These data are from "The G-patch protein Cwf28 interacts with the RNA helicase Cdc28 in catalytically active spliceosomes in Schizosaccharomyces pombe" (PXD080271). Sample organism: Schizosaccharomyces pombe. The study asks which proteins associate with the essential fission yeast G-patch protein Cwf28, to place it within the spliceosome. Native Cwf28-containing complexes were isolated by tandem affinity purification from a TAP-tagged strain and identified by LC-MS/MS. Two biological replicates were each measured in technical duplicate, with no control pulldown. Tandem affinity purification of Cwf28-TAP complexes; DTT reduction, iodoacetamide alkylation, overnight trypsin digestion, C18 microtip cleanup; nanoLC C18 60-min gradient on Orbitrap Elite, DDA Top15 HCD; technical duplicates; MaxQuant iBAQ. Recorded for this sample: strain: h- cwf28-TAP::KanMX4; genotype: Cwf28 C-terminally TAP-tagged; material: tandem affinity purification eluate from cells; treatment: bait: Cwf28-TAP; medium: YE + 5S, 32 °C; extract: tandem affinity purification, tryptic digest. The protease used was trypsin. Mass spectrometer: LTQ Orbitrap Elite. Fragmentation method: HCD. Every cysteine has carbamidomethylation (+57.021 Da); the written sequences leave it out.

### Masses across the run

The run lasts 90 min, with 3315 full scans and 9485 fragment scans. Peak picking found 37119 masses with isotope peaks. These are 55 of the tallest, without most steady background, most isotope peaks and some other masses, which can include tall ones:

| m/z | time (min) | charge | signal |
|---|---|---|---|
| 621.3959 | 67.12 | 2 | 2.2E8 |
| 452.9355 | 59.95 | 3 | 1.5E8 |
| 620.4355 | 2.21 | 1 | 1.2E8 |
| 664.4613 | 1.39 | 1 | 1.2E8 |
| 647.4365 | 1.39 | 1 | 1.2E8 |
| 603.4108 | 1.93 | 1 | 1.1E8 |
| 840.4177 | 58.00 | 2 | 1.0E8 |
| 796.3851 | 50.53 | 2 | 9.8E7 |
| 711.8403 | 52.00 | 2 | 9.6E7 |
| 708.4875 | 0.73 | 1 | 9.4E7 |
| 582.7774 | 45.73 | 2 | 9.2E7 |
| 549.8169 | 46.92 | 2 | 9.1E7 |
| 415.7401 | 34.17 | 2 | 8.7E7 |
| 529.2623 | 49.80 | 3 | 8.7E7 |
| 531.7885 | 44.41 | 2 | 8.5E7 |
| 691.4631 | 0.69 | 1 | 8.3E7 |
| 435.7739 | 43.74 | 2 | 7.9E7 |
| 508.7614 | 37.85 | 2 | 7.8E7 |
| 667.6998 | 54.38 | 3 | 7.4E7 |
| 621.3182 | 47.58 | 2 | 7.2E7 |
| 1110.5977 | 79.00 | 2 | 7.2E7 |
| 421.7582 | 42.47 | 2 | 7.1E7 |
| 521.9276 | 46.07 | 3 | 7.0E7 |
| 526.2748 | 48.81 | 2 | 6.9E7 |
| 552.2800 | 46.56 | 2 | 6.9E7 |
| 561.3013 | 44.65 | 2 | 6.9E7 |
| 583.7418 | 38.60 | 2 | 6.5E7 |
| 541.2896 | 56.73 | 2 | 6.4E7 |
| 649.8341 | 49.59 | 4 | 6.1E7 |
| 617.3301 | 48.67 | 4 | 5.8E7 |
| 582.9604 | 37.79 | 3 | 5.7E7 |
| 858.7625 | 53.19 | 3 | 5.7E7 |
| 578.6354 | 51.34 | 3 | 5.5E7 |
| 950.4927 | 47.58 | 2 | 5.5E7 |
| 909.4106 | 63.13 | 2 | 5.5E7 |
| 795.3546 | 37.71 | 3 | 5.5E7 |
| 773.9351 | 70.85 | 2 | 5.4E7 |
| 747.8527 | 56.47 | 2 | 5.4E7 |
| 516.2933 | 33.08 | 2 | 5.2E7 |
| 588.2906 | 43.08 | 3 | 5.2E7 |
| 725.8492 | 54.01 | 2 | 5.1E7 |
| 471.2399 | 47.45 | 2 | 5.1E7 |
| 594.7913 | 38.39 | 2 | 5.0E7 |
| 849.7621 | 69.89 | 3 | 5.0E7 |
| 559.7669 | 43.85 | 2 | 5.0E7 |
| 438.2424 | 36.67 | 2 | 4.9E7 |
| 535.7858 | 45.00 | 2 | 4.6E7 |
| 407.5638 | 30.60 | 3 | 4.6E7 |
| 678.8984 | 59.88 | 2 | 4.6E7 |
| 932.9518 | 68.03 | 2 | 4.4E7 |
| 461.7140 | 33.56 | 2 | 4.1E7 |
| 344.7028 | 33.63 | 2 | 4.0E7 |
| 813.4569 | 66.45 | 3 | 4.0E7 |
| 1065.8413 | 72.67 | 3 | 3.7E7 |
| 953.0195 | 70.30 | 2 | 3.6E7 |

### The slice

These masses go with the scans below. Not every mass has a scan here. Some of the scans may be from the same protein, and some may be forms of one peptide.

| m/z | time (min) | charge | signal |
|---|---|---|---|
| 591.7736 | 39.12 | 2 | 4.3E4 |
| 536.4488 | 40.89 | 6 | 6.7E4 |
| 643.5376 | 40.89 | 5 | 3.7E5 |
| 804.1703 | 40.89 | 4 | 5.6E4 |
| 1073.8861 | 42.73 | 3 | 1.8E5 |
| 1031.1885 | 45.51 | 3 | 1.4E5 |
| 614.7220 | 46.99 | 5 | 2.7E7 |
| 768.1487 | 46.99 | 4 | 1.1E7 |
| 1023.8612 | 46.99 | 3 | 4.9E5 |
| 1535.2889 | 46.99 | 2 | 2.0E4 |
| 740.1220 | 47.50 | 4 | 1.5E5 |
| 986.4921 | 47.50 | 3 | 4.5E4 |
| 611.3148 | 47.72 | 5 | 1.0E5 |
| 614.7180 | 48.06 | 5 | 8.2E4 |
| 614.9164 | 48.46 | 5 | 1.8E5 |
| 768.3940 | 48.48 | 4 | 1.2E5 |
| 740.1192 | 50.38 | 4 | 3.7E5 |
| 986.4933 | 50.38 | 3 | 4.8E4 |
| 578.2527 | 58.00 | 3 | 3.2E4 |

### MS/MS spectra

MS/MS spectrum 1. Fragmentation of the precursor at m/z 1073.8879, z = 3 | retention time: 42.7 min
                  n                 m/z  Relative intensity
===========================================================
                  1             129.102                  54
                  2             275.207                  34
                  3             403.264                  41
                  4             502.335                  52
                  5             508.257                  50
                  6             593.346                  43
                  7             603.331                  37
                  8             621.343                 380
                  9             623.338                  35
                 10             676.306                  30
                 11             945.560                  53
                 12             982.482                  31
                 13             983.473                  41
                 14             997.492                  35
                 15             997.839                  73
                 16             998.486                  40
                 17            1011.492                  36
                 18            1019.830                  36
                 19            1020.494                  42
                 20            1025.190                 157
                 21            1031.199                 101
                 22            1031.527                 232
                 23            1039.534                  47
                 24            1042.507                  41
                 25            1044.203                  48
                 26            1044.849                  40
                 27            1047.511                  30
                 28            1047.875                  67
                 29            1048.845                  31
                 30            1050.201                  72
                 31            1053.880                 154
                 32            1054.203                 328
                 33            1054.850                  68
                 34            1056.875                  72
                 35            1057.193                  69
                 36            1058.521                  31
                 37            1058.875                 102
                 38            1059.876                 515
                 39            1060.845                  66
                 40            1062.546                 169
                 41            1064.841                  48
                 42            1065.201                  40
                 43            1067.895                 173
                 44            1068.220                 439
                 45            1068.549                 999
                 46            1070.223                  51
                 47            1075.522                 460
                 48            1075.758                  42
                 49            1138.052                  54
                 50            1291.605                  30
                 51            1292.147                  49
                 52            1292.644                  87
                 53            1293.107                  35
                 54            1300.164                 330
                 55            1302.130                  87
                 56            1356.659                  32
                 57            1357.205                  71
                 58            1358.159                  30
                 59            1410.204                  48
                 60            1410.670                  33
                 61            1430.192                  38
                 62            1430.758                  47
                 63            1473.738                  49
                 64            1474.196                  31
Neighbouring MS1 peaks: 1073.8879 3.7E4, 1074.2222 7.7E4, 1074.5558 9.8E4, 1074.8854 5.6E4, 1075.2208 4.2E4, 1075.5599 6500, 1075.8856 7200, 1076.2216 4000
Interpreted peaks:
y2 +KK 275.21
y3 +Q 403.26
y4 +V 502.34
y8 1020.49
y20^2 1138.05
y23^2 +PVK 1300.16
b4 508.26
b5 +L 621.34
b8 +PVK 945.56
y1-H2O 129.10
b5-H2O 603.33
a5 593.35
precursor-H2O^3 1067.90
precursor-NH3^3 1068.22
precursor-NH3^3 13C 1068.55
Peptide: KTMFLPVKPLESNSALNSQNEHTEVQKK with a sodium ion in place of a proton (+21.982 Da); the site is not settled
Confidence in the match: 40%
From: Pre-mRNA-splicing factor cwf28 (cwf28, O43031), if the peptide is right

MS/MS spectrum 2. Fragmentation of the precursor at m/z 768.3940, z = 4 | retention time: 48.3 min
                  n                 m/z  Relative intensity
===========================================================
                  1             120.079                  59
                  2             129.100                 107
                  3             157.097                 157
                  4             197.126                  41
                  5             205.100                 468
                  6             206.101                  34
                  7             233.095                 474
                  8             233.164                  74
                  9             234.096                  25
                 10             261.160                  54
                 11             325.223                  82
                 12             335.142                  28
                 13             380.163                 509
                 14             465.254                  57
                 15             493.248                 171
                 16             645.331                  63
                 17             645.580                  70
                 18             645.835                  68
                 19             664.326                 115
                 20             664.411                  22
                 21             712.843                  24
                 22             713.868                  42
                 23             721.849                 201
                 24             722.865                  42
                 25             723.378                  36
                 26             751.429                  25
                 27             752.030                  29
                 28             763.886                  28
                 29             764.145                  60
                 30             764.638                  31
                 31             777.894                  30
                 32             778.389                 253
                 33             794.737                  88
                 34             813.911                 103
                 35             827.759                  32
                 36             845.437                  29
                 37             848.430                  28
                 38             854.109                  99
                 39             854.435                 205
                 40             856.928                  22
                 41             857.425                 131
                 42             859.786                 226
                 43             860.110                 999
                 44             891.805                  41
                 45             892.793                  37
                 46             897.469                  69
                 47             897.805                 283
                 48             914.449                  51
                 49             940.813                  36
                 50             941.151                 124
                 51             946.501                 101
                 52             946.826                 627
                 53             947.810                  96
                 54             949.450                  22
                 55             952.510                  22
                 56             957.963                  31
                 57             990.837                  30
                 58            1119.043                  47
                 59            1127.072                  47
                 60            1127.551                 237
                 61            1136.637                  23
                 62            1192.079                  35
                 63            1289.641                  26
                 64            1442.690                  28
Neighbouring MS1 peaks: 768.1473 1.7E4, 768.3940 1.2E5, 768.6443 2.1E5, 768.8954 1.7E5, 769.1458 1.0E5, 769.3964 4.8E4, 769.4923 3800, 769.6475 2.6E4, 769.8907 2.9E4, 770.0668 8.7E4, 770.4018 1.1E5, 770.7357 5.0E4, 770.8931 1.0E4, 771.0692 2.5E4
Interpreted peaks:
y12 1442.69
y12^2 721.85
y13^2 +L 778.39
y14^2 +A 813.91
y15^2 +S 857.43
y16^2 +N 914.45
y17^2 +S 957.96
y20^2 +PLE 1127.55
y20^3 752.03
y21^3 +K 794.74
y22^3 +V 827.76
y23^3 +P 860.11
y24^3 +L 897.81
y25^3 +F 946.83
b2 +TM 233.10
b3 +F 380.16
b4 +L 493.25
y12-H2O^2 712.84
y17-NH3^2 949.45
y20-NH3^2 1119.04
b13-H2O^2 713.87
a2 205.10
a4 465.25
precursor-H2O^4 763.89
internal FL-CO 233.16
internal FL 261.16
internal PVK 325.22
imm. F 120.08
a2 13C 206.10
Peptide: TMFLPVKPLESNSALN[+0.9840]SQNEHTEVQKK
Confidence in the match: 55%
Runners-up: TMFLPVKPLESNSALNSQN[+0.9840]EHTEVQKK (confidence 10%); TMFLPVKPLESNSALNSQ[+0.9840]NEHTEVQKK (confidence 10%); TMFLPVKPLESNSALNSQNEHTEVQ[+0.9840]KK (confidence 10%)
From: Pre-mRNA-splicing factor cwf28 (cwf28, O43031)

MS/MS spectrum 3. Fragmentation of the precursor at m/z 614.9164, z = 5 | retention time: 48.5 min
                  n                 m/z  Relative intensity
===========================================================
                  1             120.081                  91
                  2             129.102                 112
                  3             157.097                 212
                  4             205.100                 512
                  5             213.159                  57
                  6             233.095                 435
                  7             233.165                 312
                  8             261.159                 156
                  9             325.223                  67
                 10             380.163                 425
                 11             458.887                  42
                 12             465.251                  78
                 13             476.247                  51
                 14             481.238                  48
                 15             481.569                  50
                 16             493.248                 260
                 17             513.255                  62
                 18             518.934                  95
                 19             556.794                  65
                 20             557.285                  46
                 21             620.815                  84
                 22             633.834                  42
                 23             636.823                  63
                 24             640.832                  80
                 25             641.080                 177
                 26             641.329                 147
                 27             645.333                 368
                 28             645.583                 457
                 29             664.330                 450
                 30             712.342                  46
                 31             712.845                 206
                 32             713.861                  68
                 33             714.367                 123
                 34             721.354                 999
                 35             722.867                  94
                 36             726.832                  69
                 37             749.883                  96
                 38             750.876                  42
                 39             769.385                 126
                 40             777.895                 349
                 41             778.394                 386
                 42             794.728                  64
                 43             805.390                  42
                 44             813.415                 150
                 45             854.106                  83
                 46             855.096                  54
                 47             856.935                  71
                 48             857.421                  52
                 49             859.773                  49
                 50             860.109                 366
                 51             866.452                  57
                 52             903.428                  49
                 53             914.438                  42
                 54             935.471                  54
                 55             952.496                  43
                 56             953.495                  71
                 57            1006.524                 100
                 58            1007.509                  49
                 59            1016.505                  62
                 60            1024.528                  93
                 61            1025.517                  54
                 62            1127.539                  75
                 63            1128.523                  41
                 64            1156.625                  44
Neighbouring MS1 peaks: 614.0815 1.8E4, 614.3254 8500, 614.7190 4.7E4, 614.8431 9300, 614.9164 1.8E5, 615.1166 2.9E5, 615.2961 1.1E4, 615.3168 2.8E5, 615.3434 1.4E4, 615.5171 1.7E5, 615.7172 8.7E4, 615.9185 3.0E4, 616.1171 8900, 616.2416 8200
Interpreted peaks:
y9^2 556.79
y10^2 +Q 620.82
y11^2 +S 664.33
y12^2 +N 721.35
y12^3 481.24
y13^2 +L 777.90
y13^3 518.93
y14^2 +A 813.42
y15^2 +S 856.94
y16^2 +N[+0.9840] 914.44
y20^2 1127.54
y21^3 +K 794.73
y23^3 +PV 860.11
b2 +TM 233.10
b3 +F 380.16
b4 +L 493.25
y1-H2O 129.10
y12-H2O^2 712.34
y12-NH3^2 712.85
y13-NH3^2 769.39
b13-H2O^2 714.37
b14-H2O^2 749.88
a2 205.10
a4 465.25
internal FL-CO 233.17
internal FL 261.16
internal PVK 325.22
imm. F 120.08
y12^3 13C 481.57
y13^2 13C 778.39
Peptide: TMFLPVKPLESN[+0.9840]SALNSQNEHTEVQKK
Confidence in the match: 90%
From: Pre-mRNA-splicing factor cwf28 (cwf28, O43031)

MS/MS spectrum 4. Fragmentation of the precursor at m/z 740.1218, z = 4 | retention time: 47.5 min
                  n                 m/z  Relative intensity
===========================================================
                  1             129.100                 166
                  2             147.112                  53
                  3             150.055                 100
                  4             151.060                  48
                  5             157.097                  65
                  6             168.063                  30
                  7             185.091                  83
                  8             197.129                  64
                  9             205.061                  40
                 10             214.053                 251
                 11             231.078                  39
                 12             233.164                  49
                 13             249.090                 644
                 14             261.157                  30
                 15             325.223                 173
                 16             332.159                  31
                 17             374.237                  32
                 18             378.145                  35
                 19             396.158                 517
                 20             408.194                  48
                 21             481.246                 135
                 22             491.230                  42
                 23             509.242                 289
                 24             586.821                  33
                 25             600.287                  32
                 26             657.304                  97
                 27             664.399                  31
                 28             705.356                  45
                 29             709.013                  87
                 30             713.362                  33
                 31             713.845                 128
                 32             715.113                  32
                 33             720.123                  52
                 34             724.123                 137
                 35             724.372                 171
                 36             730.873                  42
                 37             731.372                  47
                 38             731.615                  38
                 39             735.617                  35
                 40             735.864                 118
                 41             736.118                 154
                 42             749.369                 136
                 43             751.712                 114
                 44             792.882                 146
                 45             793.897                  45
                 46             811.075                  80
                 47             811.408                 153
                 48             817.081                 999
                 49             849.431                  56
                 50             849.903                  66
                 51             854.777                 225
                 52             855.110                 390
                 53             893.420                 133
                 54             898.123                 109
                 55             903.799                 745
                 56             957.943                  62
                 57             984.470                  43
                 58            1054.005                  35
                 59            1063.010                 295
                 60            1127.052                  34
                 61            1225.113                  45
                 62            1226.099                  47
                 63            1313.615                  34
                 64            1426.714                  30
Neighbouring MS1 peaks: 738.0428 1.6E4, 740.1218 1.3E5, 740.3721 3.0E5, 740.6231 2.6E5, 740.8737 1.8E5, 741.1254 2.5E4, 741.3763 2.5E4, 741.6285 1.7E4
Interpreted peaks:
y1 +K 147.11
y3 +VQ 374.24
y8 984.47
y10^2 +SQ 600.29
y11 +N 1313.62
y11^2 657.30
y12^2 +L 713.85
y13^2 +A 749.37
y14^2 +S 792.88
y15^2 +N 849.90
y16^2 +S 893.42
y17^2 +E 957.94
y19^2 +PL 1063.01
y19^3 709.01
y20^2 +K 1127.05
y20^3 751.71
y22^2 +PV 1225.11
y22^3 817.08
y23^3 +L 854.78
y24^3 +F 903.80
b2 +TM[+15.9949] 249.09
b3 +F 396.16
b4 +L 509.24
b6 +PV 705.36
b10^2 586.82
b13^2 +SNS 730.87
y6-NH3 724.37
y19-H2O^2 1054.01
b2-CH4SO 185.09
b2-H2O 231.08
b3-CH4SO 332.16
b3-H2O 378.15
b4-H2O 491.23
a4 481.25
precursor-CH4SO^4 724.12
precursor-H2O^4 735.62
precursor-NH3^4 735.86
internal PV 197.13
internal PVK 325.22
internal M[+15.9949]FL 408.19
internal PVKPLE 664.40
b13^2 13C 731.37
precursor-NH3^4 13C 736.12
y23^3 13C 855.11
Peptide: TM[+15.9949]FLPVKPLESNSALNSQNEHTEVQK
Confidence in the match: 99%
From: Pre-mRNA-splicing factor cwf28 (cwf28, O43031)

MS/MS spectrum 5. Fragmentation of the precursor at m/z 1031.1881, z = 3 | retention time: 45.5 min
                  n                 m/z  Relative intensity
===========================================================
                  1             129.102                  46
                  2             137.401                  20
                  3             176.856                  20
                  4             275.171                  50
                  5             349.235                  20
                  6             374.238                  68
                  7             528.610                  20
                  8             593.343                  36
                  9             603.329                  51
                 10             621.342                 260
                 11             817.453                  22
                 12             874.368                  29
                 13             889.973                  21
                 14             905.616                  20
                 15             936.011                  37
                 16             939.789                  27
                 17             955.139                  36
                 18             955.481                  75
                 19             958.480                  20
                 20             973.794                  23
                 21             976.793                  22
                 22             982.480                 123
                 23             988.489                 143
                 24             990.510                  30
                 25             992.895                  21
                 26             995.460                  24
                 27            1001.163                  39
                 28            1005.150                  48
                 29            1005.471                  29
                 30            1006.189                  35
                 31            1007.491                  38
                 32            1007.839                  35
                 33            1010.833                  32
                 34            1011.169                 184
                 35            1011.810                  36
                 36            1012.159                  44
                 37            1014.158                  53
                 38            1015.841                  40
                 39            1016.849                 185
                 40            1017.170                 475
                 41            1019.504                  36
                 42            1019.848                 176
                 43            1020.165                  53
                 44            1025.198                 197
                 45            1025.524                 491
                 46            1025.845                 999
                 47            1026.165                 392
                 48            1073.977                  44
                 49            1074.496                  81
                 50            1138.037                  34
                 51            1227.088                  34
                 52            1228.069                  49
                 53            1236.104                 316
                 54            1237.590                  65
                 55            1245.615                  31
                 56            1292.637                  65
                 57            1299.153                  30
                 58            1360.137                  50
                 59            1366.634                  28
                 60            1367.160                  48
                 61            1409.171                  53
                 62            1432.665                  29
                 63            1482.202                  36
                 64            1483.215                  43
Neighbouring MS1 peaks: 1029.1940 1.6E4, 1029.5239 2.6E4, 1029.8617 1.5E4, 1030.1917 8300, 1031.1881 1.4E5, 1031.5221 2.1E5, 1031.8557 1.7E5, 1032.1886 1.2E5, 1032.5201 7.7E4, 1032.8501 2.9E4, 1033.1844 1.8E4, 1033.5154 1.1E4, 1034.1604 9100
Interpreted peaks:
y2 +QK 275.17
y3 +V 374.24
y19^2 1073.98
y20^2 +K 1138.04
y22^2 +PV 1236.10
y23^2 +L 1292.64
y26^2 +TMF 1482.20
y26^3 988.49
b5 621.34
b7 +PV 817.45
b16^2 889.97
b18^2 +NS 990.51
b25^2 1409.17
y1-H2O 129.10
y22-H2O^2 1227.09
b5-H2O 603.33
a5 593.34
precursor-H2O^3 1025.20
precursor-NH3^3 1025.52
Peptide: KTMFLPVKPLESNSALNSQNEHTEVQK plus a sodium ion in place of a proton (+21.982 Da), site not determined
Confidence in the match: 40%
From: Pre-mRNA-splicing factor cwf28 (cwf28, O43031), if the peptide is right

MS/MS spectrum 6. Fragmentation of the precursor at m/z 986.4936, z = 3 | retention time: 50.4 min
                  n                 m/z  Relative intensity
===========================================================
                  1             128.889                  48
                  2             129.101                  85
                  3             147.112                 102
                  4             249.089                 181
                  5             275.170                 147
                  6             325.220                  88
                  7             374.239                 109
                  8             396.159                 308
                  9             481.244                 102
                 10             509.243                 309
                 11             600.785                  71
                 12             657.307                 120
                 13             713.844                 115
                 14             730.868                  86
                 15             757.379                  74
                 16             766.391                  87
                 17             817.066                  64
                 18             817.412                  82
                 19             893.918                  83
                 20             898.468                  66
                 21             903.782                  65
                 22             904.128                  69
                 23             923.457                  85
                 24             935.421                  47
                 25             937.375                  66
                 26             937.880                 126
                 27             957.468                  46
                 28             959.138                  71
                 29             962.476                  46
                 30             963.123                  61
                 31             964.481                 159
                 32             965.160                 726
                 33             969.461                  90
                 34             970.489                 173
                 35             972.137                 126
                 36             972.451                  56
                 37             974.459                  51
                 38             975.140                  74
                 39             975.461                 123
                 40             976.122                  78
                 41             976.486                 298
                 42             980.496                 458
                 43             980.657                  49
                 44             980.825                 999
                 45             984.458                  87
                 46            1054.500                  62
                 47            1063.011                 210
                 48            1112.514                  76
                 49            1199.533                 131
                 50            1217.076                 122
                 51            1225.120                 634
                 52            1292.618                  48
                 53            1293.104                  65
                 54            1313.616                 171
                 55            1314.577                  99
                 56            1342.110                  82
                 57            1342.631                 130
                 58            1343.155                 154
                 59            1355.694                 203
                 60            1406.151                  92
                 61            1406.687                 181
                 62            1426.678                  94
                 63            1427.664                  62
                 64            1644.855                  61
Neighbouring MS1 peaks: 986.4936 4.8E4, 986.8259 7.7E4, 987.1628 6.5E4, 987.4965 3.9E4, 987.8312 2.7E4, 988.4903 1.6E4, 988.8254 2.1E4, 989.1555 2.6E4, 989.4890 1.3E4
The same neutral mass as scan 4, in a different charge state, but 3 min later. Shared peaks include that scan's y1, y3, y8, y11, y11^2, y12^2, y19^2 and y22^2.
Interpreted peaks:
y1 +K 147.11
y2 +Q 275.17
y3 +V 374.24
y8 984.46
y9 +Q 1112.51
y11 +NS 1313.62
y11^2 657.31
y12 +L 1426.68
y12^2 713.84
y19^2 1063.01
y22^2 +PVK 1225.12
b2 +TM[+15.9949] 249.09
b3 +F 396.16
b4 +L 509.24
b13^2 730.87
b14^2 +A 766.39
b15 +L 1644.86
b17^2 +NS 923.46
b23^2 1292.62
y1-H2O 129.10
y19-NH3^2 1054.50
b12-H2O 1355.69
b14-H2O^2 757.38
a4 481.24
precursor-CH4SO^3 965.16
precursor-H2O^3 980.50
precursor-NH3^3 980.83
internal PVK 325.22
Peptide: TM[+15.9949]FLPVKPLESNSALNSQNEHTEVQK
Confidence in the match: 90%
From: Pre-mRNA-splicing factor cwf28 (cwf28, O43031)

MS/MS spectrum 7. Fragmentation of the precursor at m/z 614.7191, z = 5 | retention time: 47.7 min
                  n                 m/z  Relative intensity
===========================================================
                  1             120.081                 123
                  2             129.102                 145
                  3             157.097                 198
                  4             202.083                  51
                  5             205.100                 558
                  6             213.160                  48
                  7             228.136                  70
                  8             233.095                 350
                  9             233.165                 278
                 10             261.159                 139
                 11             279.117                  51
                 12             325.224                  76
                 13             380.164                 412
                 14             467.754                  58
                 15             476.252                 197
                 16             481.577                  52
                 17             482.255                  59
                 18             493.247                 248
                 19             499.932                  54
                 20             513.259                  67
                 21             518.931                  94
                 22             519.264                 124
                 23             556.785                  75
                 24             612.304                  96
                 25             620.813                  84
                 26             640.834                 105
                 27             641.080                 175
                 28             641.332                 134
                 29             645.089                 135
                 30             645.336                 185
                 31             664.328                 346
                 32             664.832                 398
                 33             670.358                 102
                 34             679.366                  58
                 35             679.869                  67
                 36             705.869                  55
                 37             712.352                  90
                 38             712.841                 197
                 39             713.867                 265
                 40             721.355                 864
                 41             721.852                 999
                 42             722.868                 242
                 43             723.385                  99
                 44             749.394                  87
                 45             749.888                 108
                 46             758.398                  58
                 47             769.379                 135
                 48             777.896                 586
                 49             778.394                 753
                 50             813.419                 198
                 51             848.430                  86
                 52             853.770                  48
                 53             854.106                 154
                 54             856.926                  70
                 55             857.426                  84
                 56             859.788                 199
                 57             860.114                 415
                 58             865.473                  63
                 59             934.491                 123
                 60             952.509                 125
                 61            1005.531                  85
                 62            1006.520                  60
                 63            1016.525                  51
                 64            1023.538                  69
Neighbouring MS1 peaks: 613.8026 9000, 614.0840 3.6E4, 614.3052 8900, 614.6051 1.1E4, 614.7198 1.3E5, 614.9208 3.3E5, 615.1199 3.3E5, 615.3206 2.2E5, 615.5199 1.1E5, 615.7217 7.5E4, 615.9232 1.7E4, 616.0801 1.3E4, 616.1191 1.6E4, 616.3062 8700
Relative to scan 3, the neutral mass is about 0.99 Da lighter. Shared peaks include scan 3's y9^2, y10^2, y11^2, y12^2, y13^2, y13^3, y14^2 and y15^2. Shifted by that mass, divided by the ion's charge: that scan's y23^3 to 859.79.
Interpreted peaks:
y9^2 556.79
y10^2 +Q 620.81
y11^2 +S 664.33
y12^2 +N 721.36
y13^2 +L 777.90
y13^3 518.93
y14^2 +A 813.42
y15^2 +S 856.93
y23^3 859.79
b2 +TM 233.10
b3 +F 380.16
b4 +L 493.25
b12^2 679.37
b13^2 +S 722.87
b14^2 +A 758.40
y1-H2O 129.10
y10-NH3^2 612.30
y12-H2O^2 712.35
y12-NH3^2 712.84
y13-NH3^2 769.38
y15-NH3^2 848.43
b12-H2O^2 670.36
b13-H2O^2 713.87
b14-H2O^2 749.39
b14-NH3^2 749.89
a2 205.10
internal SN 202.08
internal LN 228.14
internal FL-CO 233.17
internal FL 261.16
internal MF 279.12
internal PVK 325.22
imm. F 120.08
y13^3 13C 519.26
y11^2 13C 664.83
b12^2 13C 679.87
y12^2 13C 721.85
y13^2 13C 778.39
y15^2 13C 857.43
Peptide: TMFLPVKPLESNSALNSQNEHTEVQKK
Confidence in the match: 90%
From: Pre-mRNA-splicing factor cwf28 (cwf28, O43031)

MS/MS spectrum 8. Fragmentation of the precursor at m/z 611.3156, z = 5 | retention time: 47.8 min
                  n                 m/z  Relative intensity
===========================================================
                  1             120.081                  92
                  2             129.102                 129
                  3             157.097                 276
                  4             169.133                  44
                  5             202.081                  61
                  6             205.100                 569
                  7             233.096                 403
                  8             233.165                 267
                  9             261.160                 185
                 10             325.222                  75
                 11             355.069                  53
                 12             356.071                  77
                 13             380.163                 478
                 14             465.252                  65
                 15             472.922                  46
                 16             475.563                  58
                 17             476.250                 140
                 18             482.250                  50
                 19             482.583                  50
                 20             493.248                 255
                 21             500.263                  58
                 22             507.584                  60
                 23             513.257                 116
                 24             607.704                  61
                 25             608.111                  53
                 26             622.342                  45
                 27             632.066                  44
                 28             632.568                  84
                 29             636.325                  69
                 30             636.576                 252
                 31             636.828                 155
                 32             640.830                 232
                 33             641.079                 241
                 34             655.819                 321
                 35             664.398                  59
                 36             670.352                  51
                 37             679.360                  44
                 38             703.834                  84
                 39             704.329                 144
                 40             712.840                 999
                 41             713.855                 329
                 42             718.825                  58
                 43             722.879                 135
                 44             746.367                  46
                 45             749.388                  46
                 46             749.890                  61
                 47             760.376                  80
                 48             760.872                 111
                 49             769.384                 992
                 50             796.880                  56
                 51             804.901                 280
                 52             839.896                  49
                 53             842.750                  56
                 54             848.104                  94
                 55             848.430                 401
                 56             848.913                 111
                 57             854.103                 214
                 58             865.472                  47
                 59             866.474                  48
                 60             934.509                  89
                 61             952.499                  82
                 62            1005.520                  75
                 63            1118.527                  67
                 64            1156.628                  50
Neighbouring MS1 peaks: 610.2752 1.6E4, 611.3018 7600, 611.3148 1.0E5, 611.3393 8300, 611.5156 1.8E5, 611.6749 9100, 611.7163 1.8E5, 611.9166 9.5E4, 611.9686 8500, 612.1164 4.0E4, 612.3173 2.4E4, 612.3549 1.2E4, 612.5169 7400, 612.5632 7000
Interpreted peaks:
y11^2 655.82
y12^2 +N 712.84
y12^3 475.56
y13^2 +L 769.38
y13^3 513.26
y14^2 +A 804.90
y23^3 854.10
b2 +TM 233.10
b3 +F 380.16
b4 +L 493.25
b11^2 622.34
b12^2 +N 679.36
b13^2 +S 722.88
y1-H2O 129.10
y12-H2O^2 703.83
y12-NH3^2 704.33
y13-H2O^2 760.38
y13-NH3^2 760.87
y15-NH3^2 839.90
b12-H2O^2 670.35
b14-H2O^2 749.39
b14-NH3^2 749.89
a2 205.10
a4 465.25
precursor-H2O^5 607.70
internal SN 202.08
internal FL-CO 233.17
internal FL 261.16
internal PVK 325.22
internal PVKPLE 664.40
imm. F 120.08
Peptide: TMFLPVKPLESNSALNSQN[-17.0265]EHTEVQKK
Confidence in the match: 10%
Runners-up: TMFLPVKPLESNSALNSQ[-17.0265]NEHTEVQKK (confidence 5%); TMFLPVKPLESNSALNSQNEHTEVQ[-17.0265]KK (confidence 5%)
From: Pre-mRNA-splicing factor cwf28 (cwf28, O43031), if the peptide is right

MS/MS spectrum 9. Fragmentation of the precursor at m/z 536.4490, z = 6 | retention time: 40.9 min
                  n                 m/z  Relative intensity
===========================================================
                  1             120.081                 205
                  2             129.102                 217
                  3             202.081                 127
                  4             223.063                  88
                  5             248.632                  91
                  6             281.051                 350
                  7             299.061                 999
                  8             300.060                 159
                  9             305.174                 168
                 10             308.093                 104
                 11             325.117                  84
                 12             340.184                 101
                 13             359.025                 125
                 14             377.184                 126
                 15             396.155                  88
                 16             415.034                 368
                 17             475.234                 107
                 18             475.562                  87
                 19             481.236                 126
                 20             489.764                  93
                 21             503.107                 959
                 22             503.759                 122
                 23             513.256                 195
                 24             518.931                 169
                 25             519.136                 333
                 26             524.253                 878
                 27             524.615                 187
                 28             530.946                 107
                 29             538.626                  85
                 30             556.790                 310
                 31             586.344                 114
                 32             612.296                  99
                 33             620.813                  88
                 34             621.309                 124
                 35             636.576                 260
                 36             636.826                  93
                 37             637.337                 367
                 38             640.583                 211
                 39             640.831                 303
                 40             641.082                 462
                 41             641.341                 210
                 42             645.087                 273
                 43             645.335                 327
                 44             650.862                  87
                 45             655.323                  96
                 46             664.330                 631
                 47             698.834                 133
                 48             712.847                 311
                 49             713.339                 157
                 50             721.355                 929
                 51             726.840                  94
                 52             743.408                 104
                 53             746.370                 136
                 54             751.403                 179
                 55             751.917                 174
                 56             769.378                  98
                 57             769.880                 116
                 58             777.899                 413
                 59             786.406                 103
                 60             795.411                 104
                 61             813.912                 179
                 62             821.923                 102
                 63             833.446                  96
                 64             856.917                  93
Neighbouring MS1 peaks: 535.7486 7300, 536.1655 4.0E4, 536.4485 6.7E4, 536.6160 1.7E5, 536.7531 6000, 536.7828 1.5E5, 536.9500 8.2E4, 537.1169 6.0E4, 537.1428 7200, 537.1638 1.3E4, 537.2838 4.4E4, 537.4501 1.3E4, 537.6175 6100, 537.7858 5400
Relative to scan 7, this peptide measures about 144.09 Da heavier. The peaks in common include scan 7's y9^2, y10^2, y11^2, y12^2, y13^2, y13^3 and y15^2. Shifted by that mass, divided by the ion's charge: that scan's b2 to 377.18 (b3 here), b3 to 524.25 (b4 here), b4 to 637.34 (b5 here), b12^2 to 751.40 (b13^2 here).
Interpreted peaks:
y9^2 556.79
y10^2 +Q 620.81
y11^2 +S 664.33
y12^2 +N 721.36
y12^3 481.24
y13^2 +L 777.90
y13^3 518.93
y15^2 +SA 856.92
b3 +KTM[+15.9949] 377.18
b4 +F 524.25
b5 +L 637.34
b7 +PV 833.45
b10^2 +KPL 586.34
b11^2 +E 650.86
b13^2 +SN 751.40
y1-H2O 129.10
y10-NH3^2 612.30
y11-H2O^2 655.32
y12-NH3^2 712.85
y13-NH3^2 769.38
b14-NH3^2 786.41
b15-NH3^2 821.92
internal PLE 340.18
internal TM[+15.9949]F 396.16
imm. F 120.08
y10^2 13C 621.31
y13-NH3^2 13C 769.88
Peptide: KTM[+15.9949]FLPVKPLESNSALNSQNEHTEVQKK
Confidence in the match: 90%
From: Pre-mRNA-splicing factor cwf28 (cwf28, O43031)

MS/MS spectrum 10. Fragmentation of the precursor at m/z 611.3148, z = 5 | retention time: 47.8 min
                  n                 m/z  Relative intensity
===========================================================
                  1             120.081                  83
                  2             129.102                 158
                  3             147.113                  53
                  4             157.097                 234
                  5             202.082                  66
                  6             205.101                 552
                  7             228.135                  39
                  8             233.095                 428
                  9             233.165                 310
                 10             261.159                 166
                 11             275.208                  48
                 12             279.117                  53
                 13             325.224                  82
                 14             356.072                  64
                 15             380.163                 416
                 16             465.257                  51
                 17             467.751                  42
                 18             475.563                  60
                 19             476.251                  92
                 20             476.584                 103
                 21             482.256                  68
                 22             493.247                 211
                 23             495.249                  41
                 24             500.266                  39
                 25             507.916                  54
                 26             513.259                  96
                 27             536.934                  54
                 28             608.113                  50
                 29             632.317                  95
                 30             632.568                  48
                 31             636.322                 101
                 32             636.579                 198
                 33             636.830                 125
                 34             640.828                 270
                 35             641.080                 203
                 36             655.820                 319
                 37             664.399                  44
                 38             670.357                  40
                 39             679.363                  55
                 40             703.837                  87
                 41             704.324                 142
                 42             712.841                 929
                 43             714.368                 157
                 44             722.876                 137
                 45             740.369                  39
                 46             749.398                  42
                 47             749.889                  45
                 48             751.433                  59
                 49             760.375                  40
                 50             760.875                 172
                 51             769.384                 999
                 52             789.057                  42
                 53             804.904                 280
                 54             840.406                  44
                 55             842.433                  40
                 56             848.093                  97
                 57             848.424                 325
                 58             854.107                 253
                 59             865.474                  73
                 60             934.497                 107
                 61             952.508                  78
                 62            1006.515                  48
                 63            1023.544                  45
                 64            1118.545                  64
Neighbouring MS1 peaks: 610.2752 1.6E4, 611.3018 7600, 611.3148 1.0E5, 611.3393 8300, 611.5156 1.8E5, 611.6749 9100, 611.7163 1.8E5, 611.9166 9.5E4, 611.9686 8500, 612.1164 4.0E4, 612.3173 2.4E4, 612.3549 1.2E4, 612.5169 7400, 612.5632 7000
Interpreted peaks:
y1 +K 147.11
y2 +K 275.21
y11^2 655.82
y12^2 +N 712.84
y12^3 475.56
y13^2 +L 769.38
y13^3 513.26
y14^2 +A 804.90
y14^3 536.93
y15^2 +S 848.42
y20^2 1118.55
y23^3 +PVK 854.11
b2 +TM 233.10
b3 +F 380.16
b4 +L 493.25
b12^2 679.36
b13^2 +S 722.88
y1-H2O 129.10
y12-H2O^2 703.84
y12-NH3^2 704.32
y13-H2O^2 760.38
y13-NH3^2 760.88
b12-H2O^2 670.36
b13-NH3^2 714.37
b14-H2O^2 749.40
b14-NH3^2 749.89
a2 205.10
internal SN 202.08
internal LN 228.14
internal FL-CO 233.17
internal FL 261.16
internal MF 279.12
internal PVK 325.22
internal PVKPLE 664.40
imm. F 120.08
Peptide: TMFLPVKPLESNSALNSQN[-17.0265]EHTEVQKK
Confidence in the match: 15%
Runners-up: TMFLPVKPLESNSALNSQ[-17.0265]NEHTEVQKK (confidence 10%); TMFLPVKPLESNSALNSQNEHTEVQ[-17.0265]KK (confidence 10%)
From: Pre-mRNA-splicing factor cwf28 (cwf28, O43031), if the peptide is right

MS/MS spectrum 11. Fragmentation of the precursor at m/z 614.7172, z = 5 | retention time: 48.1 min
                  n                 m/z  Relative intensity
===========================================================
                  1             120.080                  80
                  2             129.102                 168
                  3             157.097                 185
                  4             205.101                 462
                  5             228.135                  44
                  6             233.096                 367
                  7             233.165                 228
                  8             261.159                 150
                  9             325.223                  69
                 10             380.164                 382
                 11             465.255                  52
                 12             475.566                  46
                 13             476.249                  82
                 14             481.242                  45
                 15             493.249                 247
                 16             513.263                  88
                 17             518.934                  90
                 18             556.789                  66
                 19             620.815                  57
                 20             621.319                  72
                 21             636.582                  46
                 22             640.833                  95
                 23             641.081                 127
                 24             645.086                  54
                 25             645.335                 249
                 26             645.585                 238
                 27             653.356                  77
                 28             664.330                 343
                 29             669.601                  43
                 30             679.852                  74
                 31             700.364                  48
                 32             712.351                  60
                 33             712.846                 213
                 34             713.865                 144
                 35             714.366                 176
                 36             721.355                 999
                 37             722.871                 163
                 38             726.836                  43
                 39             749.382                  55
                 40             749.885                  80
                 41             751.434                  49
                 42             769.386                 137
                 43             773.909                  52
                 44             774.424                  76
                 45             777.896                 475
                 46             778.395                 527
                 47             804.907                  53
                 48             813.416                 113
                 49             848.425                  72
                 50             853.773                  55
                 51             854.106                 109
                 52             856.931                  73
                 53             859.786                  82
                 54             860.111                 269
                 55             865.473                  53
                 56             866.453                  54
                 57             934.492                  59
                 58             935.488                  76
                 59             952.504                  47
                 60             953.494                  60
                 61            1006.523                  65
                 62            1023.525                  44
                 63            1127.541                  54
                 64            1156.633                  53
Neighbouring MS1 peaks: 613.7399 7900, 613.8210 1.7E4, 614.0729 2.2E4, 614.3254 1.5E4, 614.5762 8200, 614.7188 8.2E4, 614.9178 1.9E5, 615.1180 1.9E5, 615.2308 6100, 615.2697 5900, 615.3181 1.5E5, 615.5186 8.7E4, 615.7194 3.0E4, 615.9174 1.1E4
The same precursor as scan 7 and at about the same time. The peaks in common include that scan's y10^2, y11^2, y12^2, y13^2, y13^3, y14^2, y15^2 and y23^3.
Interpreted peaks:
y9^2 556.79
y10^2 +Q 620.82
y11^2 +S 664.33
y12^2 +N 721.36
y12^3 481.24
y13^2 +L 777.90
y13^3 518.93
y14^2 +A 813.42
y15^2 +S 856.93
y23^3 859.79
b2 +TM 233.10
b3 +F 380.16
b4 +L 493.25
b10 1156.63
y1-H2O 129.10
y12-H2O^2 712.35
y12-NH3^2 712.85
y13-NH3^2 769.39
y14-NH3^2 804.91
y15-NH3^2 848.43
b13-NH3^2 714.37
b14-NH3^2 749.89
a2 205.10
a4 465.26
internal LN 228.14
internal FL-CO 233.17
internal FL 261.16
internal PVK 325.22
imm. F 120.08
y10^2 13C 621.32
y13^2 13C 778.40
Peptide: TMFLPVKPLESNSALNSQNEHTEVQKK
Confidence in the match: 90%
From: Pre-mRNA-splicing factor cwf28 (cwf28, O43031)

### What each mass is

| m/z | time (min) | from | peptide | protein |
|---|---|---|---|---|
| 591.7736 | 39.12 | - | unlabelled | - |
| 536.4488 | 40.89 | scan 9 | KTM[+15.9949]FLPVKPLESNSALNSQNEHTEVQKK | cwf28 |
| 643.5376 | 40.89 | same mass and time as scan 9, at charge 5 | KTM[+15.9949]FLPVKPLESNSALNSQNEHTEVQKK | cwf28 |
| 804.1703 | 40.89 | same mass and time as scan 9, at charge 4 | KTM[+15.9949]FLPVKPLESNSALNSQNEHTEVQKK | cwf28 |
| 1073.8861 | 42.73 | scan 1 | KTMFLPVKPLESNSALNSQNEHTEVQKK + a sodium ion in place of a proton (+21.982 Da) (site open) (only a guess) | cwf28, if the peptide is right |
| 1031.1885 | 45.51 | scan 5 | KTMFLPVKPLESNSALNSQNEHTEVQK, carrying a sodium ion in place of a proton (+21.982 Da) at an undetermined site (only a guess) | cwf28, if the peptide is right |
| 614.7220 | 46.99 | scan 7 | TMFLPVKPLESNSALNSQNEHTEVQKK | cwf28 |
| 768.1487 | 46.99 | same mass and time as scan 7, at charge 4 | TMFLPVKPLESNSALNSQNEHTEVQKK | cwf28 |
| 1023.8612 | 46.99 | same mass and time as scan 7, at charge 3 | TMFLPVKPLESNSALNSQNEHTEVQKK | cwf28 |
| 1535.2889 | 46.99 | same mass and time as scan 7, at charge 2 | TMFLPVKPLESNSALNSQNEHTEVQKK | cwf28 |
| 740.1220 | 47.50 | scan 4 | TM[+15.9949]FLPVKPLESNSALNSQNEHTEVQK | cwf28 |
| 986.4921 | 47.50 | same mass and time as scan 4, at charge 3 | TM[+15.9949]FLPVKPLESNSALNSQNEHTEVQK | cwf28 |
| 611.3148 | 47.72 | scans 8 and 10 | TMFLPVKPLESNSALNSQN[-17.0265]EHTEVQKK (only a guess) | cwf28, if the peptide is right |
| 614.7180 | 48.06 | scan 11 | TMFLPVKPLESNSALNSQNEHTEVQKK | cwf28 |
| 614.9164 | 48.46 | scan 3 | TMFLPVKPLESN[+0.9840]SALNSQNEHTEVQKK | cwf28 |
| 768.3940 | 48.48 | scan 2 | TMFLPVKPLESNSALN[+0.9840]SQNEHTEVQKK (site uncertain) | cwf28 |
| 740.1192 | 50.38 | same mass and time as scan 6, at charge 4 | TM[+15.9949]FLPVKPLESNSALNSQNEHTEVQK | cwf28 |
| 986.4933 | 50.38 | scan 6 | TM[+15.9949]FLPVKPLESNSALNSQNEHTEVQK | cwf28 |
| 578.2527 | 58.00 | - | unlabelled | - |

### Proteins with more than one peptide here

- Scans 2, 3, 4, 6, 7, 9 and 11: 3 peptides of Pre-mRNA-splicing factor cwf28 (cwf28, O43031). These scans cover residues 247-274 of its 381 residues. Scans 1, 5, 8 and 10 may belong here too.